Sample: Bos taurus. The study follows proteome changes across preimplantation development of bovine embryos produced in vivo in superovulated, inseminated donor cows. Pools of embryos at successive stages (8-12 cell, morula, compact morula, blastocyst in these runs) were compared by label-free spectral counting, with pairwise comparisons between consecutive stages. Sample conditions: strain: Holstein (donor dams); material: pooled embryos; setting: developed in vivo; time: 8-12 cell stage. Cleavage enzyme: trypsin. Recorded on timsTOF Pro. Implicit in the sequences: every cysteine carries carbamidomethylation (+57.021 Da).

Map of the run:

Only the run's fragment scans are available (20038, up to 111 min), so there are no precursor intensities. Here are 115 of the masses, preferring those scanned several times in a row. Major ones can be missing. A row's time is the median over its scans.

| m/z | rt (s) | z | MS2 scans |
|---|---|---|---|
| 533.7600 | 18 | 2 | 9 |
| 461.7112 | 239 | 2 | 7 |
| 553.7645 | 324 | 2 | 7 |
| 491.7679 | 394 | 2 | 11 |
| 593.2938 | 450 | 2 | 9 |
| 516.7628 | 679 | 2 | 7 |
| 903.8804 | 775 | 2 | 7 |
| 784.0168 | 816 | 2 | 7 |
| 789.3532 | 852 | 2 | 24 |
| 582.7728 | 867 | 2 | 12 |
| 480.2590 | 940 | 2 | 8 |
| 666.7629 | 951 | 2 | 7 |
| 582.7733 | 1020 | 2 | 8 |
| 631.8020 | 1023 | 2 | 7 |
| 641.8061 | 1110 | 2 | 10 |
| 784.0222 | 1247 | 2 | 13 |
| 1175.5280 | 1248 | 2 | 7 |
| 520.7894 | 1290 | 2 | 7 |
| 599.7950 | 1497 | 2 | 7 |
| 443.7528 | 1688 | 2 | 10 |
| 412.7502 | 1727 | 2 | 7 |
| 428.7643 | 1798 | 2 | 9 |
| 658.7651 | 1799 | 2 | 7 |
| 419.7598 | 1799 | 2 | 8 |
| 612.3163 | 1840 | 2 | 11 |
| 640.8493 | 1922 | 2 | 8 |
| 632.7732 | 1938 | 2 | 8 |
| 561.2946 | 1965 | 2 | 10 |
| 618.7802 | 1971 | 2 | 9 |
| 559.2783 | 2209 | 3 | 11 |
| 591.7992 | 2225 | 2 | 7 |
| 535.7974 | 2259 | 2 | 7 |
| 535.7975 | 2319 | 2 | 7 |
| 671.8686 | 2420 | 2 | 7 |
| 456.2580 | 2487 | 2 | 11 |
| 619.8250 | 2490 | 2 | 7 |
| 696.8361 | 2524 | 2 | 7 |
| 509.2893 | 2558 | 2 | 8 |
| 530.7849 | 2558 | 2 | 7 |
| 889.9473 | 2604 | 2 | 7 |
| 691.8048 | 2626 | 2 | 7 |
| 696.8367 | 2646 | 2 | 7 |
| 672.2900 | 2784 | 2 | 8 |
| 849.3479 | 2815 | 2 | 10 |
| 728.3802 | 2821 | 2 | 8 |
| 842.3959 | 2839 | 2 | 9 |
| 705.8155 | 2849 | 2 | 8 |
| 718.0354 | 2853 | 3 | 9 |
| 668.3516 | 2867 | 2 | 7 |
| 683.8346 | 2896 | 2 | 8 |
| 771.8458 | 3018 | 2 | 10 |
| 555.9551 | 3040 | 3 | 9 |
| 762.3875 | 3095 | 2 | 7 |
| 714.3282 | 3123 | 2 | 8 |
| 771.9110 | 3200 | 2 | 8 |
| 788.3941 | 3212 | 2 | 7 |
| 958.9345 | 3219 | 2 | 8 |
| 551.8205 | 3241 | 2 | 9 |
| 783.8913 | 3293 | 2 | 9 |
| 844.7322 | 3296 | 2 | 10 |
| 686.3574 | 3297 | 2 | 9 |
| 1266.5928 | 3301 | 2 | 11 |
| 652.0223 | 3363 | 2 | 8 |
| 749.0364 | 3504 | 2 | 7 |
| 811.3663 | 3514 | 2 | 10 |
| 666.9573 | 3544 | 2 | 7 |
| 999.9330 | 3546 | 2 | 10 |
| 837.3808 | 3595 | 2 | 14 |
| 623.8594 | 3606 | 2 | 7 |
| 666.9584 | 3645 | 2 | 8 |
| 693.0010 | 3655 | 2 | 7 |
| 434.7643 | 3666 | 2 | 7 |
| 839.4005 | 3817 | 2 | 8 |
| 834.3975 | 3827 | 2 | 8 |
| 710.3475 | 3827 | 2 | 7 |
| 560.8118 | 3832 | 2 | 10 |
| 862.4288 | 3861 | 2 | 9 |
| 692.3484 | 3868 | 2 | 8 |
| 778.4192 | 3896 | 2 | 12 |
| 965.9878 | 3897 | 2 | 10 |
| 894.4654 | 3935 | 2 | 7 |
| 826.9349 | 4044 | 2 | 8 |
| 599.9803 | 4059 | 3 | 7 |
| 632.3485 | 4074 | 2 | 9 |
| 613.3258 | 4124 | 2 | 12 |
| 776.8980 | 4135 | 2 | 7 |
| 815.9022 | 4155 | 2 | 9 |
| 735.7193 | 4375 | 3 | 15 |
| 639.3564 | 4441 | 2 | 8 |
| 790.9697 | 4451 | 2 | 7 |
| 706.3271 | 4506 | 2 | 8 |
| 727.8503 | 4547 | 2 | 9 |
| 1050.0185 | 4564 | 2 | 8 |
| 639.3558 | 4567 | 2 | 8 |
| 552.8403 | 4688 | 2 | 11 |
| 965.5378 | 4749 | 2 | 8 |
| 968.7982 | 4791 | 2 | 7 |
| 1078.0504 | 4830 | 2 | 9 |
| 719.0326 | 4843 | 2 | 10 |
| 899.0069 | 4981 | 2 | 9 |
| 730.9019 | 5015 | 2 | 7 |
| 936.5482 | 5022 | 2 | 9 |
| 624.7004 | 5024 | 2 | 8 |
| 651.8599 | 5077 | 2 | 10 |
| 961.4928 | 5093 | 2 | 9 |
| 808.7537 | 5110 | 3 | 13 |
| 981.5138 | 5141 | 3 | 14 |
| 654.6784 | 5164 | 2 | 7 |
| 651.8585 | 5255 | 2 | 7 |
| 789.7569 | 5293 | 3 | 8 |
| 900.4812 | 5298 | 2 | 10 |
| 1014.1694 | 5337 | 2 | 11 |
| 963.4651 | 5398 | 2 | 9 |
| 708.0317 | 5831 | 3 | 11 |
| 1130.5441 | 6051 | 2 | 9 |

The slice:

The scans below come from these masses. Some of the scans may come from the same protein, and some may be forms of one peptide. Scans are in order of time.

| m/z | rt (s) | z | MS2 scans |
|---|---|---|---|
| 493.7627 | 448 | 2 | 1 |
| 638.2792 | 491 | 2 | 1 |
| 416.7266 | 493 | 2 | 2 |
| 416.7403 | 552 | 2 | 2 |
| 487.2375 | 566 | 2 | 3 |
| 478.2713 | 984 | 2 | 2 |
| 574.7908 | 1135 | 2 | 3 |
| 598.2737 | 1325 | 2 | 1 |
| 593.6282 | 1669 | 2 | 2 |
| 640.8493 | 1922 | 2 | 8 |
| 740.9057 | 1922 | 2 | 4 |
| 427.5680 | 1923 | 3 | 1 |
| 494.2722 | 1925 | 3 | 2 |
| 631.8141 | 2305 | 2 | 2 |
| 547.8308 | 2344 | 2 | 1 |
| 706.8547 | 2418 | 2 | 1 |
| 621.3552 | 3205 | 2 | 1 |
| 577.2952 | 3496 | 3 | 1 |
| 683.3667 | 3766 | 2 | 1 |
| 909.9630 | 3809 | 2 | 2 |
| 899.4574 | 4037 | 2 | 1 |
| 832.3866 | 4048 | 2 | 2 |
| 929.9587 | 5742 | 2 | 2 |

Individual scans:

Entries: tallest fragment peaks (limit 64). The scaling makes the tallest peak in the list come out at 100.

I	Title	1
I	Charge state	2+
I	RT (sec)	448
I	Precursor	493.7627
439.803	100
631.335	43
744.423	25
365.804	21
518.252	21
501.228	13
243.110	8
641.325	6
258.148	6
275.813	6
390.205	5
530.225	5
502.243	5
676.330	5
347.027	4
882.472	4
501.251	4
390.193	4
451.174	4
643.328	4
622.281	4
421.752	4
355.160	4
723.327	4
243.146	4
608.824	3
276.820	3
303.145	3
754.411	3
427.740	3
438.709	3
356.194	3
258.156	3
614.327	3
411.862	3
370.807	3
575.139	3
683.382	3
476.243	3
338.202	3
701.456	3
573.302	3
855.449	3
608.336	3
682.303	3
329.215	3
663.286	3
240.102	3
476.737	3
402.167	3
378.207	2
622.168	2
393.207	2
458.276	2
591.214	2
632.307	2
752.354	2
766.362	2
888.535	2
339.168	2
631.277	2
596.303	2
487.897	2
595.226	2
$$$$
Interpreted peaks: 631.335 is y5; 744.423 is y6; 518.252 is y4; 501.228 is y4-NH3; 243.110 is b2; 258.148 is y2-H2O; 390.193 is y3; 427.740 is y7-H2O^2+; 356.194 is b3; 855.449 is y7-NH3; 339.168 is b3-NH3
Assignment: NQILQNEK
Estimated probability: 0.95
Source protein: Myosin-10 (MYH10, Q27991)

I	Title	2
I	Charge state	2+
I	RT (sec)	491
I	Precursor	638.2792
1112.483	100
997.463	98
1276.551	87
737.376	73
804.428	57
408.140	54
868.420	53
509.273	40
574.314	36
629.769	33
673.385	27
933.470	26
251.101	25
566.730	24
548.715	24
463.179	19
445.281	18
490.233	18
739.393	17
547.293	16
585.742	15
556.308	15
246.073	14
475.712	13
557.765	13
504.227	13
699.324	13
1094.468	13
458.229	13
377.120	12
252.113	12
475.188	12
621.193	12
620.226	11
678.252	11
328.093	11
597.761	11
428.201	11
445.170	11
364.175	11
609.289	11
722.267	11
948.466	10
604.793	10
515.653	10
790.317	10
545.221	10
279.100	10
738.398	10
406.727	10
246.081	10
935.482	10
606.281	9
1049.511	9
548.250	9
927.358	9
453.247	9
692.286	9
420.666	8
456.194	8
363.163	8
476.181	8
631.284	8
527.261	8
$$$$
Interpreted peaks: 1112.483 is y9; 997.463 is y8; 737.376 is y6; 804.428 is y7-CH4SO; 408.140 is b3; 868.420 is y7; 509.273 is y4; 574.314 is y5-CH4SO; 629.769 is parent-NH3^2+; 673.385 is y6-CH4SO; 933.470 is y8-CH4SO; 251.101 is a2; 490.233 is y8-H2O^2+; 1094.468 is y9-H2O; 620.226 is b5-H2O; 279.100 is b2; 606.281 is parent-CH4SO^2+
Assignment: YDEMVESM(+15.99)KK
Estimated probability: 0.99
Source protein: 14-3-3 protein epsilon (YWHAE, P62261)

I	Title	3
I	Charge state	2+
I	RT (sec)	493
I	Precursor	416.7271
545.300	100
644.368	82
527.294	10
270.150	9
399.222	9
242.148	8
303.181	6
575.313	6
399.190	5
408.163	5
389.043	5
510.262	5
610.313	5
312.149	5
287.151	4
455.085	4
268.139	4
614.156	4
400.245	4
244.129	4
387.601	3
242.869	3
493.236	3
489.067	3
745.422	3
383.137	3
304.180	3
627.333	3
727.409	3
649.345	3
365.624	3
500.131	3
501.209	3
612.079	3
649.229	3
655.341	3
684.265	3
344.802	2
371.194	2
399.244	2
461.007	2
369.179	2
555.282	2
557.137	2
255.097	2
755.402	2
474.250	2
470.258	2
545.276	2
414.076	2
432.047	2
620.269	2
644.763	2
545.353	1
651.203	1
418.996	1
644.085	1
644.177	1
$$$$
Interpreted peaks: 545.300 is y4; 644.368 is y5; 527.294 is y4-H2O; 270.150 is b3-H2O; 242.148 is int. IQ; 303.181 is y2; 399.190 is b4-H2O; 745.422 is y6; 727.409 is y6-H2O; 371.194 is int. EIQ; 470.258 is int. VEIQ
Assignment: STVEIQR
Estimated probability: 0.95
Source protein: NACHT domain-containing protein (LOC100301263, G3N2C1)

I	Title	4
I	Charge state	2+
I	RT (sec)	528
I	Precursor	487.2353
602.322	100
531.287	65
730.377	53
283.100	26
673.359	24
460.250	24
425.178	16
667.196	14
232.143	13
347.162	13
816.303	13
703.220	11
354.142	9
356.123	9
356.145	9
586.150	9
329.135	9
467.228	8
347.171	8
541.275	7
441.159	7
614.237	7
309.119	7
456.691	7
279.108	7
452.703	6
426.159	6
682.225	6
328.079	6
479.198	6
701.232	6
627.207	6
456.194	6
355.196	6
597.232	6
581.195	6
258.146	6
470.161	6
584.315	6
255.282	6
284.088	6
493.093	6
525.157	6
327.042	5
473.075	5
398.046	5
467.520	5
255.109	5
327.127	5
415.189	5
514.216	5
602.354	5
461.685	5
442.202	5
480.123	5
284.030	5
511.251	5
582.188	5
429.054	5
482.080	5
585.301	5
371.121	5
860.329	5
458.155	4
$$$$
Interpreted peaks: 602.322 is y6; 531.287 is y5; 730.377 is y8; 283.100 is b3-H2O; 673.359 is y7; 460.250 is y4; 425.178 is b5-H2O; 232.143 is y2; 354.142 is b4-H2O; 347.171 is y3; 426.159 is b5-NH3; 584.315 is y6-H2O; 284.088 is b3-NH3; 514.216 is b6; 585.301 is y6-NH3
Assignment: ENGAAALDGR
Estimated probability: 0.99
Source protein: Synaptojanin-2-binding protein (SYNJ2BP, Q3T0C9)

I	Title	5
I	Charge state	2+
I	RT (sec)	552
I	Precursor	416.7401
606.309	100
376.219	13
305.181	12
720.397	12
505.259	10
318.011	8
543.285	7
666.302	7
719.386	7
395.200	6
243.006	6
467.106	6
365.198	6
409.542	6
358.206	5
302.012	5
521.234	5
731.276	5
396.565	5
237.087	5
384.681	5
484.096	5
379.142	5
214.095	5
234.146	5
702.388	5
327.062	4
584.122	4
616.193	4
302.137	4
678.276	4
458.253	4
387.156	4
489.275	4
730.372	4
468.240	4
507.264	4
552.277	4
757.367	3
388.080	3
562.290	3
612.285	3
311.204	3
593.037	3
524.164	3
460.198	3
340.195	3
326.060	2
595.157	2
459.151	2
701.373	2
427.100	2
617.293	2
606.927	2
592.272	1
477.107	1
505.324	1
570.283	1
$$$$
Interpreted peaks: 606.309 is y6; 376.219 is y4; 305.181 is y3; 505.259 is y5; 719.386 is y7; 358.206 is y4-H2O; 234.146 is y2; 701.373 is y7-H2O
Assignment: LITEAASK
Estimated probability: 0.99
Source protein: Isocitrate dehydrogenase [NAD] subunit alpha, mitochondrial (IDH3A, P41563)

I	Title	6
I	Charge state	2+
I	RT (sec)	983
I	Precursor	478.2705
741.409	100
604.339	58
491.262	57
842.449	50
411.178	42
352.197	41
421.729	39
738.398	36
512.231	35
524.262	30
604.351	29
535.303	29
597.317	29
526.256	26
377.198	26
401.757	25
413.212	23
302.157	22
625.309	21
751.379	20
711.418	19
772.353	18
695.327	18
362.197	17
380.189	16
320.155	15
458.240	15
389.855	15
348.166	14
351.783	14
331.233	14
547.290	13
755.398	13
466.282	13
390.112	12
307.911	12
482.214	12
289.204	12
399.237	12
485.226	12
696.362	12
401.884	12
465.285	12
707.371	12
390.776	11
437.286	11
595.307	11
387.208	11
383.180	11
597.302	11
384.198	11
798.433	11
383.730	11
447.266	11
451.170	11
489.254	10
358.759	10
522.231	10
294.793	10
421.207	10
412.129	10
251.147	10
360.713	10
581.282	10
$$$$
Interpreted peaks: 741.409 is y6; 491.262 is y4; 842.449 is y7; 411.178 is int. HLC; 352.197 is b3; 421.729 is y7^2+; 738.398 is b6; 512.231 is int. THLC; 524.262 is int. HLCL; 604.351 is y5; 597.317 is a5; 413.212 is y7-NH3^2+; 625.309 is b5; 458.240 is int. LCLA; 331.233 is y3; 465.285 is b4; 437.286 is a4; 387.208 is int. LCL; 447.266 is b4-H2O
Assignment: LTHLCLAK
Estimated probability: 0.99
Source protein: NACHT domain-containing protein (LOC100301263, G3N2C1)

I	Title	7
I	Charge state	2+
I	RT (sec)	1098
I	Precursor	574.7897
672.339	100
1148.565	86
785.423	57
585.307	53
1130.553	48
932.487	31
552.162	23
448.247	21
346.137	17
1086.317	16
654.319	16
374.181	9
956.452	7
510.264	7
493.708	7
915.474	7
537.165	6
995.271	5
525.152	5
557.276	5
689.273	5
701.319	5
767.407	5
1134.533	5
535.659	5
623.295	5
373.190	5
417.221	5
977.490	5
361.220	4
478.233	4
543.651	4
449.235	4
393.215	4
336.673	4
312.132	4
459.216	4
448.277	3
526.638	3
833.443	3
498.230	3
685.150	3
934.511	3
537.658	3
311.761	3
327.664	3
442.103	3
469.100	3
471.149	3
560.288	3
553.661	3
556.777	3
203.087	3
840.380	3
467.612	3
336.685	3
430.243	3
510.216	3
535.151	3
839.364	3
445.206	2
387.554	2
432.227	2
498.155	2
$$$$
Interpreted peaks: 672.339 is y6; 1148.565 is parent; 785.423 is y7; 585.307 is y5; 932.487 is y8; 448.247 is y4; 346.137 is b3-H2O; 510.264 is y9^2+; 701.319 is b6; 767.407 is y7-H2O; 361.220 is y3; 393.215 is y7^2+; 336.673 is y6^2+; 327.664 is y6-H2O^2+; 430.243 is y4-H2O
Assignment: ESFLSHSSVR
Estimated probability: 0.99
Source protein: NACHT domain-containing protein (LOC100301263, G3N2C1)

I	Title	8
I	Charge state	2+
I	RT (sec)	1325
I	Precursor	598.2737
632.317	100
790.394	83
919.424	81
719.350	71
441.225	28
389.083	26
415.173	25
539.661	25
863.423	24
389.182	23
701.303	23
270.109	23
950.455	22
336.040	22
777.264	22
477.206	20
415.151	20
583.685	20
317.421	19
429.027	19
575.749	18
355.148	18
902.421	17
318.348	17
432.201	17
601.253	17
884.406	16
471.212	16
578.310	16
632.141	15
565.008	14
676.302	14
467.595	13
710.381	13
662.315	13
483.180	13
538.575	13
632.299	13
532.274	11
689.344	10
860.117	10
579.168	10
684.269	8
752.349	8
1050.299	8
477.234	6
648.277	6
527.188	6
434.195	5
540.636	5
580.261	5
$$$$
Interpreted peaks: 632.317 is y5; 790.394 is y7; 919.424 is y8; 719.350 is y6; 415.173 is y3-NH3; 477.206 is b4; 902.421 is y8-NH3; 432.201 is y3
Assignment: FEEASTVPCR
Estimated probability: 0.99
Source protein: Transducin beta-like protein 2 (TBL2, Q0P5H6)

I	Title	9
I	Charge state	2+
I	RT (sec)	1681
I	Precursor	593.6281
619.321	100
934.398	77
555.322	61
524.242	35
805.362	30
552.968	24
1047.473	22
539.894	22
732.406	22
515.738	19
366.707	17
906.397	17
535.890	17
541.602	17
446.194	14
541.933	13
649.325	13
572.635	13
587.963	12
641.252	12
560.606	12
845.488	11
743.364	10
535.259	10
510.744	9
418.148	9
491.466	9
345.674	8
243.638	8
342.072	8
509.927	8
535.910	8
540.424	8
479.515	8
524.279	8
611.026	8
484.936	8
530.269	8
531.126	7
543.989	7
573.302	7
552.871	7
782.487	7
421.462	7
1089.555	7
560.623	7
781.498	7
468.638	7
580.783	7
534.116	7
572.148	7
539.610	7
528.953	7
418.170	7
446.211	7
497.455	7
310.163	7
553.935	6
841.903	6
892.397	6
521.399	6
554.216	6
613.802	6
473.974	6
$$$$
Interpreted peaks: no ion series assigned
Assignment: none found

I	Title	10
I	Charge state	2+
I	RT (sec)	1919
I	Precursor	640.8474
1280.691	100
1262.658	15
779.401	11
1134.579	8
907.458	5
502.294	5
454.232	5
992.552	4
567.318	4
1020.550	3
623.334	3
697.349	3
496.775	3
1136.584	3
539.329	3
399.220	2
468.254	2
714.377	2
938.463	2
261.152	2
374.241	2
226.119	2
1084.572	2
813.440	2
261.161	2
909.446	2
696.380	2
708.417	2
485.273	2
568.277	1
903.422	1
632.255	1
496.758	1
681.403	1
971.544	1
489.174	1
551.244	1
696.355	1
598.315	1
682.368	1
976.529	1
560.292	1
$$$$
Interpreted peaks: 1280.691 is parent; 779.401 is b7; 1134.579 is b10; 907.458 is b8; 502.294 is y4; 454.232 is b8^2+; 992.552 is a9; 567.318 is b5; 1020.550 is b9; 697.349 is y6-NH3; 539.329 is a5; 468.254 is b4; 714.377 is y6; 261.152 is y2; 374.241 is y3; 1084.572 is y9; 813.440 is y7; 485.273 is y8^2+; 696.355 is y6-H2O
Assignment: PVDRVPDQLNK
Estimated probability: 0.99
Source protein: Zona pellucida sperm-binding protein 3 (ZP3, P48830)

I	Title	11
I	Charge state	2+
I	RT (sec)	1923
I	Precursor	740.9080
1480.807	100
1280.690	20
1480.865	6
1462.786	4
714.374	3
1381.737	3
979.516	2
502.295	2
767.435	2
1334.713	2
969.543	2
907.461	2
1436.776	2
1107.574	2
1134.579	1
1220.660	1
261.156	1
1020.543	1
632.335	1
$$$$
Against scan 10, this peptide measures about 200.12 Da heavier. Recurring here: that scan's y2, y4 and y6. Shifted by that mass: that scan's b5 to 767.435 (b7 here), b7 to 979.516 (b9 here), b8 to 1107.574 (b10 here), b9 to 1220.660 (b11 here).
Interpreted peaks: 1480.807 is parent; 1280.690 is y11; 714.374 is y6; 1381.737 is y12; 979.516 is b9; 502.295 is y4; 767.435 is b7; 969.543 is y8; 1107.574 is b10; 1220.660 is b11; 261.156 is y2; 632.335 is y11-NH3^2+
Assignment: VTPVDRVPDQLNK
Estimated probability: 0.99
Source protein: Zona pellucida sperm-binding protein 3 (ZP3, P48830)

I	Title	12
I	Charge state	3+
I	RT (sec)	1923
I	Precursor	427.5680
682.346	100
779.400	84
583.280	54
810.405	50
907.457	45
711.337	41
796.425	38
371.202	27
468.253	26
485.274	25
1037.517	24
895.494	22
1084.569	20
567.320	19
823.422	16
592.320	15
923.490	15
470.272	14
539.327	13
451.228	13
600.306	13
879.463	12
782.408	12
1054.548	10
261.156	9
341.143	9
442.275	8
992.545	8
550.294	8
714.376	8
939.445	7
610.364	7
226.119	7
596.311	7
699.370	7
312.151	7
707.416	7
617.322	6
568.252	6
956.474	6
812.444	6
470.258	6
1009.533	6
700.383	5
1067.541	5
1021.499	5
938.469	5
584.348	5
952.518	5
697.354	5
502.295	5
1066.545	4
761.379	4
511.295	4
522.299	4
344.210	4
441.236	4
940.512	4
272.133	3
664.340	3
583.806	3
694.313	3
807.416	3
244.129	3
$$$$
Same neutral mass as scan 10, in a different charge state and at about the same time. Shared peaks include scan 10's b5, b7, b8, y2, y4, y6, y8^2+ and y9.
Interpreted peaks: 779.400 is b7; 907.457 is b8; 371.202 is int. VDR; 468.253 is b4; 485.274 is y8^2+; 1084.569 is y9; 567.320 is b5; 592.320 is y10^2+; 470.272 is int. VDRV; 539.327 is a5; 451.228 is b4-NH3; 879.463 is a8; 261.156 is y2; 341.143 is int. PDQ; 550.294 is b5-NH3; 714.376 is y6; 226.119 is b4-NH3^2+; 312.151 is b3; 617.322 is y5; 1067.541 is y9-NH3; 952.518 is y8-NH3; 697.354 is y6-NH3; 502.295 is y4; 272.133 is int. DR; 583.806 is y10-NH3^2+; 244.129 is y2-NH3
Assignment: PVDRVPDQLNK
Estimated probability: 0.99
Source protein: Zona pellucida sperm-binding protein 3 (ZP3, P48830)

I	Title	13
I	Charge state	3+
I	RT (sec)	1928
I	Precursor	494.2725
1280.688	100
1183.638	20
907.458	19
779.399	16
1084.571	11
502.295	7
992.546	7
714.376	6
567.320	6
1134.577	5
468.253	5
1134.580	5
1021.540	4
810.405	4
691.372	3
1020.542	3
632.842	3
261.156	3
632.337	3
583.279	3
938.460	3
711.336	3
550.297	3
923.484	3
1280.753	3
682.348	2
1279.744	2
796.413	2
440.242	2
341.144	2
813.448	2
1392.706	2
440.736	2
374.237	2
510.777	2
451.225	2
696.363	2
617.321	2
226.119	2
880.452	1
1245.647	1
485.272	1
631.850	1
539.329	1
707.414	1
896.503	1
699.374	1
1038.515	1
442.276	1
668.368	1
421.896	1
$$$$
The same neutral mass as scan 11, at another charge and at about the same time. Recurring here: that scan's y2, y4, y6 and y11.
Interpreted peaks: 1280.688 is y11; 1183.638 is y10; 1084.571 is y9; 502.295 is y4; 714.376 is y6; 567.320 is int. PVDRV; 468.253 is int. PVDR; 691.372 is y12^2+; 632.842 is y11-NH3^2+ isotope; 261.156 is y2; 632.337 is y11-NH3^2+; 796.413 is y7-NH3; 341.144 is int. PDQ; 813.448 is y7; 374.237 is y3; 696.363 is y6-H2O; 617.321 is y5; 485.272 is y8^2+; 631.850 is y11-H2O^2+; 668.368 is b6
Assignment: VTPVDRVPDQLNK
Estimated probability: 0.99
Source protein: Zona pellucida sperm-binding protein 3 (ZP3, P48830)

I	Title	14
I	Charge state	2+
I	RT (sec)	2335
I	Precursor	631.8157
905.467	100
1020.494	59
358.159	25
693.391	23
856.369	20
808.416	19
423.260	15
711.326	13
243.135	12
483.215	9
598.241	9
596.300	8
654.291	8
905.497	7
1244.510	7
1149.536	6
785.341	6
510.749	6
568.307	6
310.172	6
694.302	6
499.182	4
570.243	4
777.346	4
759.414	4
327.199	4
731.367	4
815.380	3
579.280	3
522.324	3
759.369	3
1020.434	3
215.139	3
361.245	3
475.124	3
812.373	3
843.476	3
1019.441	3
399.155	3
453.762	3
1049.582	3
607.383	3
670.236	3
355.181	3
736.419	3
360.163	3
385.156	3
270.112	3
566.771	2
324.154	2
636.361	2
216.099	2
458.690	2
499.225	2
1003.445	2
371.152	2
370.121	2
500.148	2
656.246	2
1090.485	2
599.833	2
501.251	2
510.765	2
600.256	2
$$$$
Interpreted peaks: 905.467 is y8; 1020.494 is y9; 358.159 is b3; 693.391 is y6; 808.416 is y7; 423.260 is y3; 243.135 is b2; 483.215 is int. PDGNV; 596.300 is int. PDGNVL; 1149.536 is y10; 510.749 is y9^2+; 310.172 is y2; 570.243 is b5; 327.199 is int. NVL; 522.324 is y4; 215.139 is a2; 636.361 is y5
Assignment: LEDPDGNVLYK
Estimated probability: 0.99
Source protein: Transmembrane emp24 domain-containing protein 7 (TMED7, A4IFT6)

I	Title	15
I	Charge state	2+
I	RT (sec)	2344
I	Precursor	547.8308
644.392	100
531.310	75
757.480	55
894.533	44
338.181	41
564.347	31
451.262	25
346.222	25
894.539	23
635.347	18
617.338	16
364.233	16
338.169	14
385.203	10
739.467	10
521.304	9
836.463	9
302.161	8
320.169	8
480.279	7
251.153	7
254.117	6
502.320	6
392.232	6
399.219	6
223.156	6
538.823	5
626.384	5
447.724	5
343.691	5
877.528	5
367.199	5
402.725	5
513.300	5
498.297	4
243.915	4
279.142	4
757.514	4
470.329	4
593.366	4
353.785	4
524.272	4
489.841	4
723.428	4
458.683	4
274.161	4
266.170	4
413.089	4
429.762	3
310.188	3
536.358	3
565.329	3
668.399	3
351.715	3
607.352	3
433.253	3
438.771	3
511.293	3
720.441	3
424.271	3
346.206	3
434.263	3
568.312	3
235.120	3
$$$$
Interpreted peaks: 644.392 is y6; 531.310 is y5; 757.480 is y7; 338.181 is b3; 564.347 is b5; 451.262 is b4; 894.539 is y8; 364.233 is int. IHI; 385.203 is int. LPSS; 739.467 is y7-H2O; 320.169 is b3-H2O; 538.823 is parent-H2O^2+; 626.384 is y6-H2O; 513.300 is y5-H2O; 310.188 is a3; 433.253 is b4-H2O; 438.771 is y8-H2O^2+; 434.263 is y4
Assignment: SIHILPSSIK
Estimated probability: 0.99
Source protein: Leucine-rich repeat protein SHOC-2 (SHOC2, A6QLV3)

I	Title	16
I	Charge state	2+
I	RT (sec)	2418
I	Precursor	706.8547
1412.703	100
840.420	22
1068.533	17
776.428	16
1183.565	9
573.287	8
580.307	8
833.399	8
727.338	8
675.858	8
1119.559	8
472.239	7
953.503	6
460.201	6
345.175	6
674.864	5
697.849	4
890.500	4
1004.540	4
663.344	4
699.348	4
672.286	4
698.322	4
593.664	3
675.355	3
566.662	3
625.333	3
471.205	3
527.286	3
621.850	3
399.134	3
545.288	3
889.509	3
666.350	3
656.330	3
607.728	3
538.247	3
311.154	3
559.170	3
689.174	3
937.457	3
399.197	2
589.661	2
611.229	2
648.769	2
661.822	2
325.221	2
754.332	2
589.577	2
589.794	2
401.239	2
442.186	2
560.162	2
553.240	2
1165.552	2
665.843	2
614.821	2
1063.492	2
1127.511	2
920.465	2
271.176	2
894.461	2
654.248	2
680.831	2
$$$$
Interpreted peaks: 1412.703 is parent; 840.420 is y6; 1068.533 is y8; 776.428 is y6-CH4SO; 1183.565 is y9; 573.287 is b5; 580.307 is y4; 833.399 is b7; 727.338 is y5; 1119.559 is y9-CH4SO; 472.239 is int. KDDI; 953.503 is y7; 460.201 is b4; 345.175 is b3; 697.849 is parent-H2O^2+; 1004.540 is y8-CH4SO; 663.344 is y5-CH4SO; 545.288 is a5; 889.509 is y7-CH4SO; 656.330 is y10^2+; 442.186 is b4-H2O; 1165.552 is y9-H2O; 271.176 is y2-NH3
Assignment: TKDDIIM(+15.99)YEIR
Estimated probability: 0.99
Source protein: Sorting and assembly machinery component 50 homolog (SAMM50, Q2HJ55)

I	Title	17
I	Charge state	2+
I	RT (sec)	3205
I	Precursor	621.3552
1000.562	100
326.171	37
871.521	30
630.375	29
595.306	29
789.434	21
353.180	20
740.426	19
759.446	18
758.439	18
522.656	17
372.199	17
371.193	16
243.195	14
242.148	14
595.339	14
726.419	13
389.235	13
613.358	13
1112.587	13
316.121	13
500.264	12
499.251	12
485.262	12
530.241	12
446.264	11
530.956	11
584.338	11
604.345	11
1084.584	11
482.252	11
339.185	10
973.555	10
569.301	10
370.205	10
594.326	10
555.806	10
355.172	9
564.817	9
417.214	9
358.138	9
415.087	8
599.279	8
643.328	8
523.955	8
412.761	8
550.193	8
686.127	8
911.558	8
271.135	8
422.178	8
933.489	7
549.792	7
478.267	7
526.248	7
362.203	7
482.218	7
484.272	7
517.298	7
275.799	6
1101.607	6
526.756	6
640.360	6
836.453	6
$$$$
Interpreted peaks: 1000.562 is y8; 871.521 is y7; 630.375 is y5; 595.306 is b5-NH3; 353.180 is b3-H2O; 740.426 is y6-H2O; 758.439 is y6; 371.193 is b3; 242.148 is b2; 389.235 is y3; 613.358 is y5-NH3; 500.264 is y4-NH3; 499.251 is int. QELQ; 370.205 is int. QLQ; 594.326 is b5-H2O; 555.806 is y9-H2O^2+; 564.817 is y9^2+; 484.272 is b4; 517.298 is y4; 836.453 is b7-NH3
Assignment: LQELQLQLEK
Estimated probability: 0.99
Source protein: Centromere protein F (CENPF, A0AAA9SYD6)

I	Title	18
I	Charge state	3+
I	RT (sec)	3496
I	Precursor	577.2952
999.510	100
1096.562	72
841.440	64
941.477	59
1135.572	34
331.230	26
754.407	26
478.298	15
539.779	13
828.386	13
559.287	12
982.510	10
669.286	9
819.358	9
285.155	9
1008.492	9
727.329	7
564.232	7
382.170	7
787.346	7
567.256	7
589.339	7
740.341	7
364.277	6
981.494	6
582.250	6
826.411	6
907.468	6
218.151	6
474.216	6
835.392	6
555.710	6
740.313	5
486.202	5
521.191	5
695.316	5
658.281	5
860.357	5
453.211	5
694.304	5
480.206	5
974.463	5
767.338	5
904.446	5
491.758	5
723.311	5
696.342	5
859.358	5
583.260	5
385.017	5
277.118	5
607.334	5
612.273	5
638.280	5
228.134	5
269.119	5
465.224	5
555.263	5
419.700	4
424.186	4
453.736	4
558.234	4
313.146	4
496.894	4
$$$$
Interpreted peaks: no ion series assigned
Assignment: unassigned

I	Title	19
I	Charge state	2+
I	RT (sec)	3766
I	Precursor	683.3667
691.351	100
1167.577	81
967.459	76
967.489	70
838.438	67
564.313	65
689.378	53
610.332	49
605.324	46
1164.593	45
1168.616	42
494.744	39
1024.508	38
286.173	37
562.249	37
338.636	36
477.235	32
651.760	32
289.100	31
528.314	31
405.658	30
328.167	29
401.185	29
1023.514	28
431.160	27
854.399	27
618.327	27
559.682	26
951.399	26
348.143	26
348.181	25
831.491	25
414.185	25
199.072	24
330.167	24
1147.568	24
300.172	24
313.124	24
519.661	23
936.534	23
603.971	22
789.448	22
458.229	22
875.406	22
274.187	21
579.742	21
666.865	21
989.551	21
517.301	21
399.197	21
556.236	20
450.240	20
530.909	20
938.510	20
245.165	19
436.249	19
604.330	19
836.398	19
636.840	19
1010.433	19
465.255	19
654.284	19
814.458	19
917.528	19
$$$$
Interpreted peaks: 691.351 is y6; 1167.577 is y10; 967.459 is y8; 838.438 is y7; 286.173 is b3; 604.330 is y5
Assignment: VVSLEFSLESQK
Estimated probability: 0.99
Source protein: Centromere protein F (CENPF, A0AAA9SYD6)

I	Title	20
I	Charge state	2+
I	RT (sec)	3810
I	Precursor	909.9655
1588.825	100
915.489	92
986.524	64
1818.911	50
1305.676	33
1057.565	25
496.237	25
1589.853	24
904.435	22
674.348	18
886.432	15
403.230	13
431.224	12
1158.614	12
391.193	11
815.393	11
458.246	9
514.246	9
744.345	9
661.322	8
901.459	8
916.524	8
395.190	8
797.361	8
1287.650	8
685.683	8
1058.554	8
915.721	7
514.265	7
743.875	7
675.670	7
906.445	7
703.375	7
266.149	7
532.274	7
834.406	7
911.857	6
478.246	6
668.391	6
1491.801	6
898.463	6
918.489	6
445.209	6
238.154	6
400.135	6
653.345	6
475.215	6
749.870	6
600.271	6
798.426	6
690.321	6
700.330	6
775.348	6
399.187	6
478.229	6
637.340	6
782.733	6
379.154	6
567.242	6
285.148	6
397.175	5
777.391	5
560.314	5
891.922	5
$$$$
Interpreted peaks: 1588.825 is y15; 915.489 is y8; 986.524 is y9; 1818.911 is parent; 1305.676 is y12; 1057.565 is y10; 496.237 is b5-H2O; 904.435 is b9; 886.432 is b9-H2O; 1158.614 is y11; 815.393 is b8-H2O; 458.246 is y8^2+; 514.246 is b5; 744.345 is b7-H2O; 661.322 is b6; 901.459 is parent-NH3^2+; 1287.650 is y12-H2O; 532.274 is int. PSVFT; 1491.801 is y14; 898.463 is y8-NH3; 653.345 is y12^2+; 397.175 is b4-H2O
Assignment: TEPSVFTAAPSNSELIR
Estimated probability: 0.90
Source protein: Deubiquitinating protein VCPIP1 (VCPIP1, E1BCH9)

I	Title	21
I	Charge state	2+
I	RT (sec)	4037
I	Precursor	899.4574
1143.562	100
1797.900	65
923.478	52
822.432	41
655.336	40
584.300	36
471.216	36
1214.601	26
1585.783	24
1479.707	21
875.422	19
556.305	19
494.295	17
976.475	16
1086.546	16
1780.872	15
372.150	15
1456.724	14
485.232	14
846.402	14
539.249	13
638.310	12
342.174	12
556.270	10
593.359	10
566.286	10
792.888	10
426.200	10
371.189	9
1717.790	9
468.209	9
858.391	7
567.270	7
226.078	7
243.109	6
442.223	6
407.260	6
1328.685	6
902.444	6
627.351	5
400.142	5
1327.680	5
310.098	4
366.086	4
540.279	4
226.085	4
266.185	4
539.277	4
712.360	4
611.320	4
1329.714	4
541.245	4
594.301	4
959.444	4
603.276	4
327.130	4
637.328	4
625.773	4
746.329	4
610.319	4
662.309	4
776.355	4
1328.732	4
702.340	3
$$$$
Interpreted peaks: 1143.562 is y11; 1797.900 is parent; 923.478 is y9; 822.432 is y8; 655.336 is b6; 584.300 is b5; 471.216 is b4; 1214.601 is y12; 875.422 is b8; 556.305 is a5; 494.295 is y4; 976.475 is b9; 1086.546 is y10; 372.150 is int. NQE; 1456.724 is y14; 485.232 is int. NQEL; 638.310 is b6-NH3; 342.174 is b3; 593.359 is y5; 566.286 is b5-H2O; 792.888 is y15^2+; 371.189 is int. QEL; 858.391 is b8-NH3; 567.270 is b5-NH3; 243.109 is int. NQ; 407.260 is y3; 1328.685 is y13 isotope; 1327.680 is y13; 712.360 is b7; 959.444 is b9-NH3; 637.328 is b6-H2O
Assignment: VNQELAGYTGGDVSFLK
Estimated probability: 0.99
Source protein: Sorting and assembly machinery component 50 homolog (SAMM50, Q2HJ55)

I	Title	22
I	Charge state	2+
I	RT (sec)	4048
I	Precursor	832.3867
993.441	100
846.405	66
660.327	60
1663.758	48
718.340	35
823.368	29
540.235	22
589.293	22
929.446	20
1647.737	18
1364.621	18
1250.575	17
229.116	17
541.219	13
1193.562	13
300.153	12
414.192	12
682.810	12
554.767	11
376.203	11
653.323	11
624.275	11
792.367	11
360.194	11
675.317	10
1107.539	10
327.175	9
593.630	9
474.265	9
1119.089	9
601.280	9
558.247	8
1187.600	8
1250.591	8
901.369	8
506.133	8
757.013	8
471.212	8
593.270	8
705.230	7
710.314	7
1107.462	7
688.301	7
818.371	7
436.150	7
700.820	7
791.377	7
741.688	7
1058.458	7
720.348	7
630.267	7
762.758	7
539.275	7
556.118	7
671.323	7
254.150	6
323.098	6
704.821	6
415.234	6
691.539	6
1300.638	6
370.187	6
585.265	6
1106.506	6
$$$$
Interpreted peaks: 993.441 is y8; 846.405 is y7; 660.327 is y6; 1663.758 is parent; 718.340 is y13^2+; 823.368 is parent-H2O^2+; 540.235 is b6-H2O; 589.293 is y5; 929.446 is y8-CH4SO; 1364.621 is y12; 229.116 is b2; 541.219 is b6-NH3; 1193.562 is y10; 300.153 is b3; 414.192 is b4; 682.810 is y12^2+; 653.323 is b7-H2O; 474.265 is y4; 558.247 is b6; 1250.591 is y11; 471.212 is b5; 818.371 is b8; 1058.458 is b10-NH3; 671.323 is b7; 1106.506 is y9
Assignment: DLANGSIM(+15.99)WADVEAR
Estimated probability: 0.99
Source protein: Glycine--tRNA ligase (GARS1, A5D7A2)

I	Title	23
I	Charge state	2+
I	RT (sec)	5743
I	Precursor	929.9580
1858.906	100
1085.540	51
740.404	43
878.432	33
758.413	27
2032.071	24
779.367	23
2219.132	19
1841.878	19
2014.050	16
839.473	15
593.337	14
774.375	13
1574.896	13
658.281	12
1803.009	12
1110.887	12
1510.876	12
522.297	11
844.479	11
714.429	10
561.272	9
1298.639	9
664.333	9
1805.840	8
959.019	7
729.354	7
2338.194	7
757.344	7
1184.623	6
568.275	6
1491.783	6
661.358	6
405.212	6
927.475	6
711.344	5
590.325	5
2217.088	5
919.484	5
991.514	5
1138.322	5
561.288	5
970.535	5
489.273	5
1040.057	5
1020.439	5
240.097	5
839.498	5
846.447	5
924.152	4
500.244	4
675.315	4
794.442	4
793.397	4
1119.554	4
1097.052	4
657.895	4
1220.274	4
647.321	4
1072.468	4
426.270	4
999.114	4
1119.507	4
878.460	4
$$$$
Interpreted peaks: 1858.906 is parent; 1085.540 is y9; 740.404 is y6; 839.473 is y7; 593.337 is y5; 774.375 is b7; 658.281 is b6-NH3; 522.297 is y4; 561.272 is b5; 1298.639 is y11; 757.344 is b7-NH3; 1184.623 is y10; 405.212 is int. VFAS; 1020.439 is b9; 675.315 is b6; 1119.507 is b10
Assignment: FGVEQNVDMVFASFIR
Estimated probability: 0.99
Source protein: Pyruvate kinase (PKM, A0AAA9RXQ2)

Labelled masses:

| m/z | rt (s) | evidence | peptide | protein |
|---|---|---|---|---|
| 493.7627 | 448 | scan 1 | NQILQNEK | MYH10 |
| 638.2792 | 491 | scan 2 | YDEMVESM(+15.99)KK | YWHAE |
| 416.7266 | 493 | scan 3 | STVEIQR | NACHT domain-containing protein (G3N2C1) |
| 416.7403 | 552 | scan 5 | LITEAASK | IDH3A |
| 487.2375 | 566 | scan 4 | ENGAAALDGR | SYNJ2BP |
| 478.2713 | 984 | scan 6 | LTHLCLAK | NACHT domain-containing protein (G3N2C1) |
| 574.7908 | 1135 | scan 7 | ESFLSHSSVR | NACHT domain-containing protein (G3N2C1) |
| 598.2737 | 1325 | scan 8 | FEEASTVPCR | TBL2 |
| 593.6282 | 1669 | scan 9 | unknown | - |
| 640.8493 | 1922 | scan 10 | PVDRVPDQLNK | ZP3 |
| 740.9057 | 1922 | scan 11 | VTPVDRVPDQLNK | ZP3 |
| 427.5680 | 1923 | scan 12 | PVDRVPDQLNK | ZP3 |
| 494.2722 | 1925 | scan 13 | VTPVDRVPDQLNK | ZP3 |
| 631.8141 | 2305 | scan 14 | LEDPDGNVLYK | TMED7 |
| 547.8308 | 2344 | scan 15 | SIHILPSSIK | SHOC2 |
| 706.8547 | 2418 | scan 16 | TKDDIIM(+15.99)YEIR | SAMM50 |
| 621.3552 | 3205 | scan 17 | LQELQLQLEK | CENPF |
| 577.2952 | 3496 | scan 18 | unknown | - |
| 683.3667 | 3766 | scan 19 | VVSLEFSLESQK | CENPF |
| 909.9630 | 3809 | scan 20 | TEPSVFTAAPSNSELIR | VCPIP1 |
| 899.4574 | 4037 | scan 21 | VNQELAGYTGGDVSFLK | SAMM50 |
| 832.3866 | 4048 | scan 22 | DLANGSIM(+15.99)WADVEAR | GARS1 |
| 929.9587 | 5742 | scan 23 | FGVEQNVDMVFASFIR | PKM |

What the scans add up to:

- Scans 3, 6 and 7: 3 peptides of NACHT domain-containing protein (LOC100301263, G3N2C1). These scans cover residues 584-593, 748-755 and 900-906 of its 937 residues.
- Scans 10, 11, 12 and 13: 2 peptides of Zona pellucida sperm-binding protein 3 (ZP3, P48830). These scans cover residues 285-297 of its 421 residues.
- Scans 16 and 21: 2 peptides of Sorting and assembly machinery component 50 homolog (SAMM50, Q2HJ55). These scans cover residues 58-68 and 281-297 of its 469 residues.
- Scans 17 and 19: 2 peptides of Centromere protein F (CENPF, A0AAA9SYD6). These scans cover residues 360-369 and 877-888 of its 3304 residues.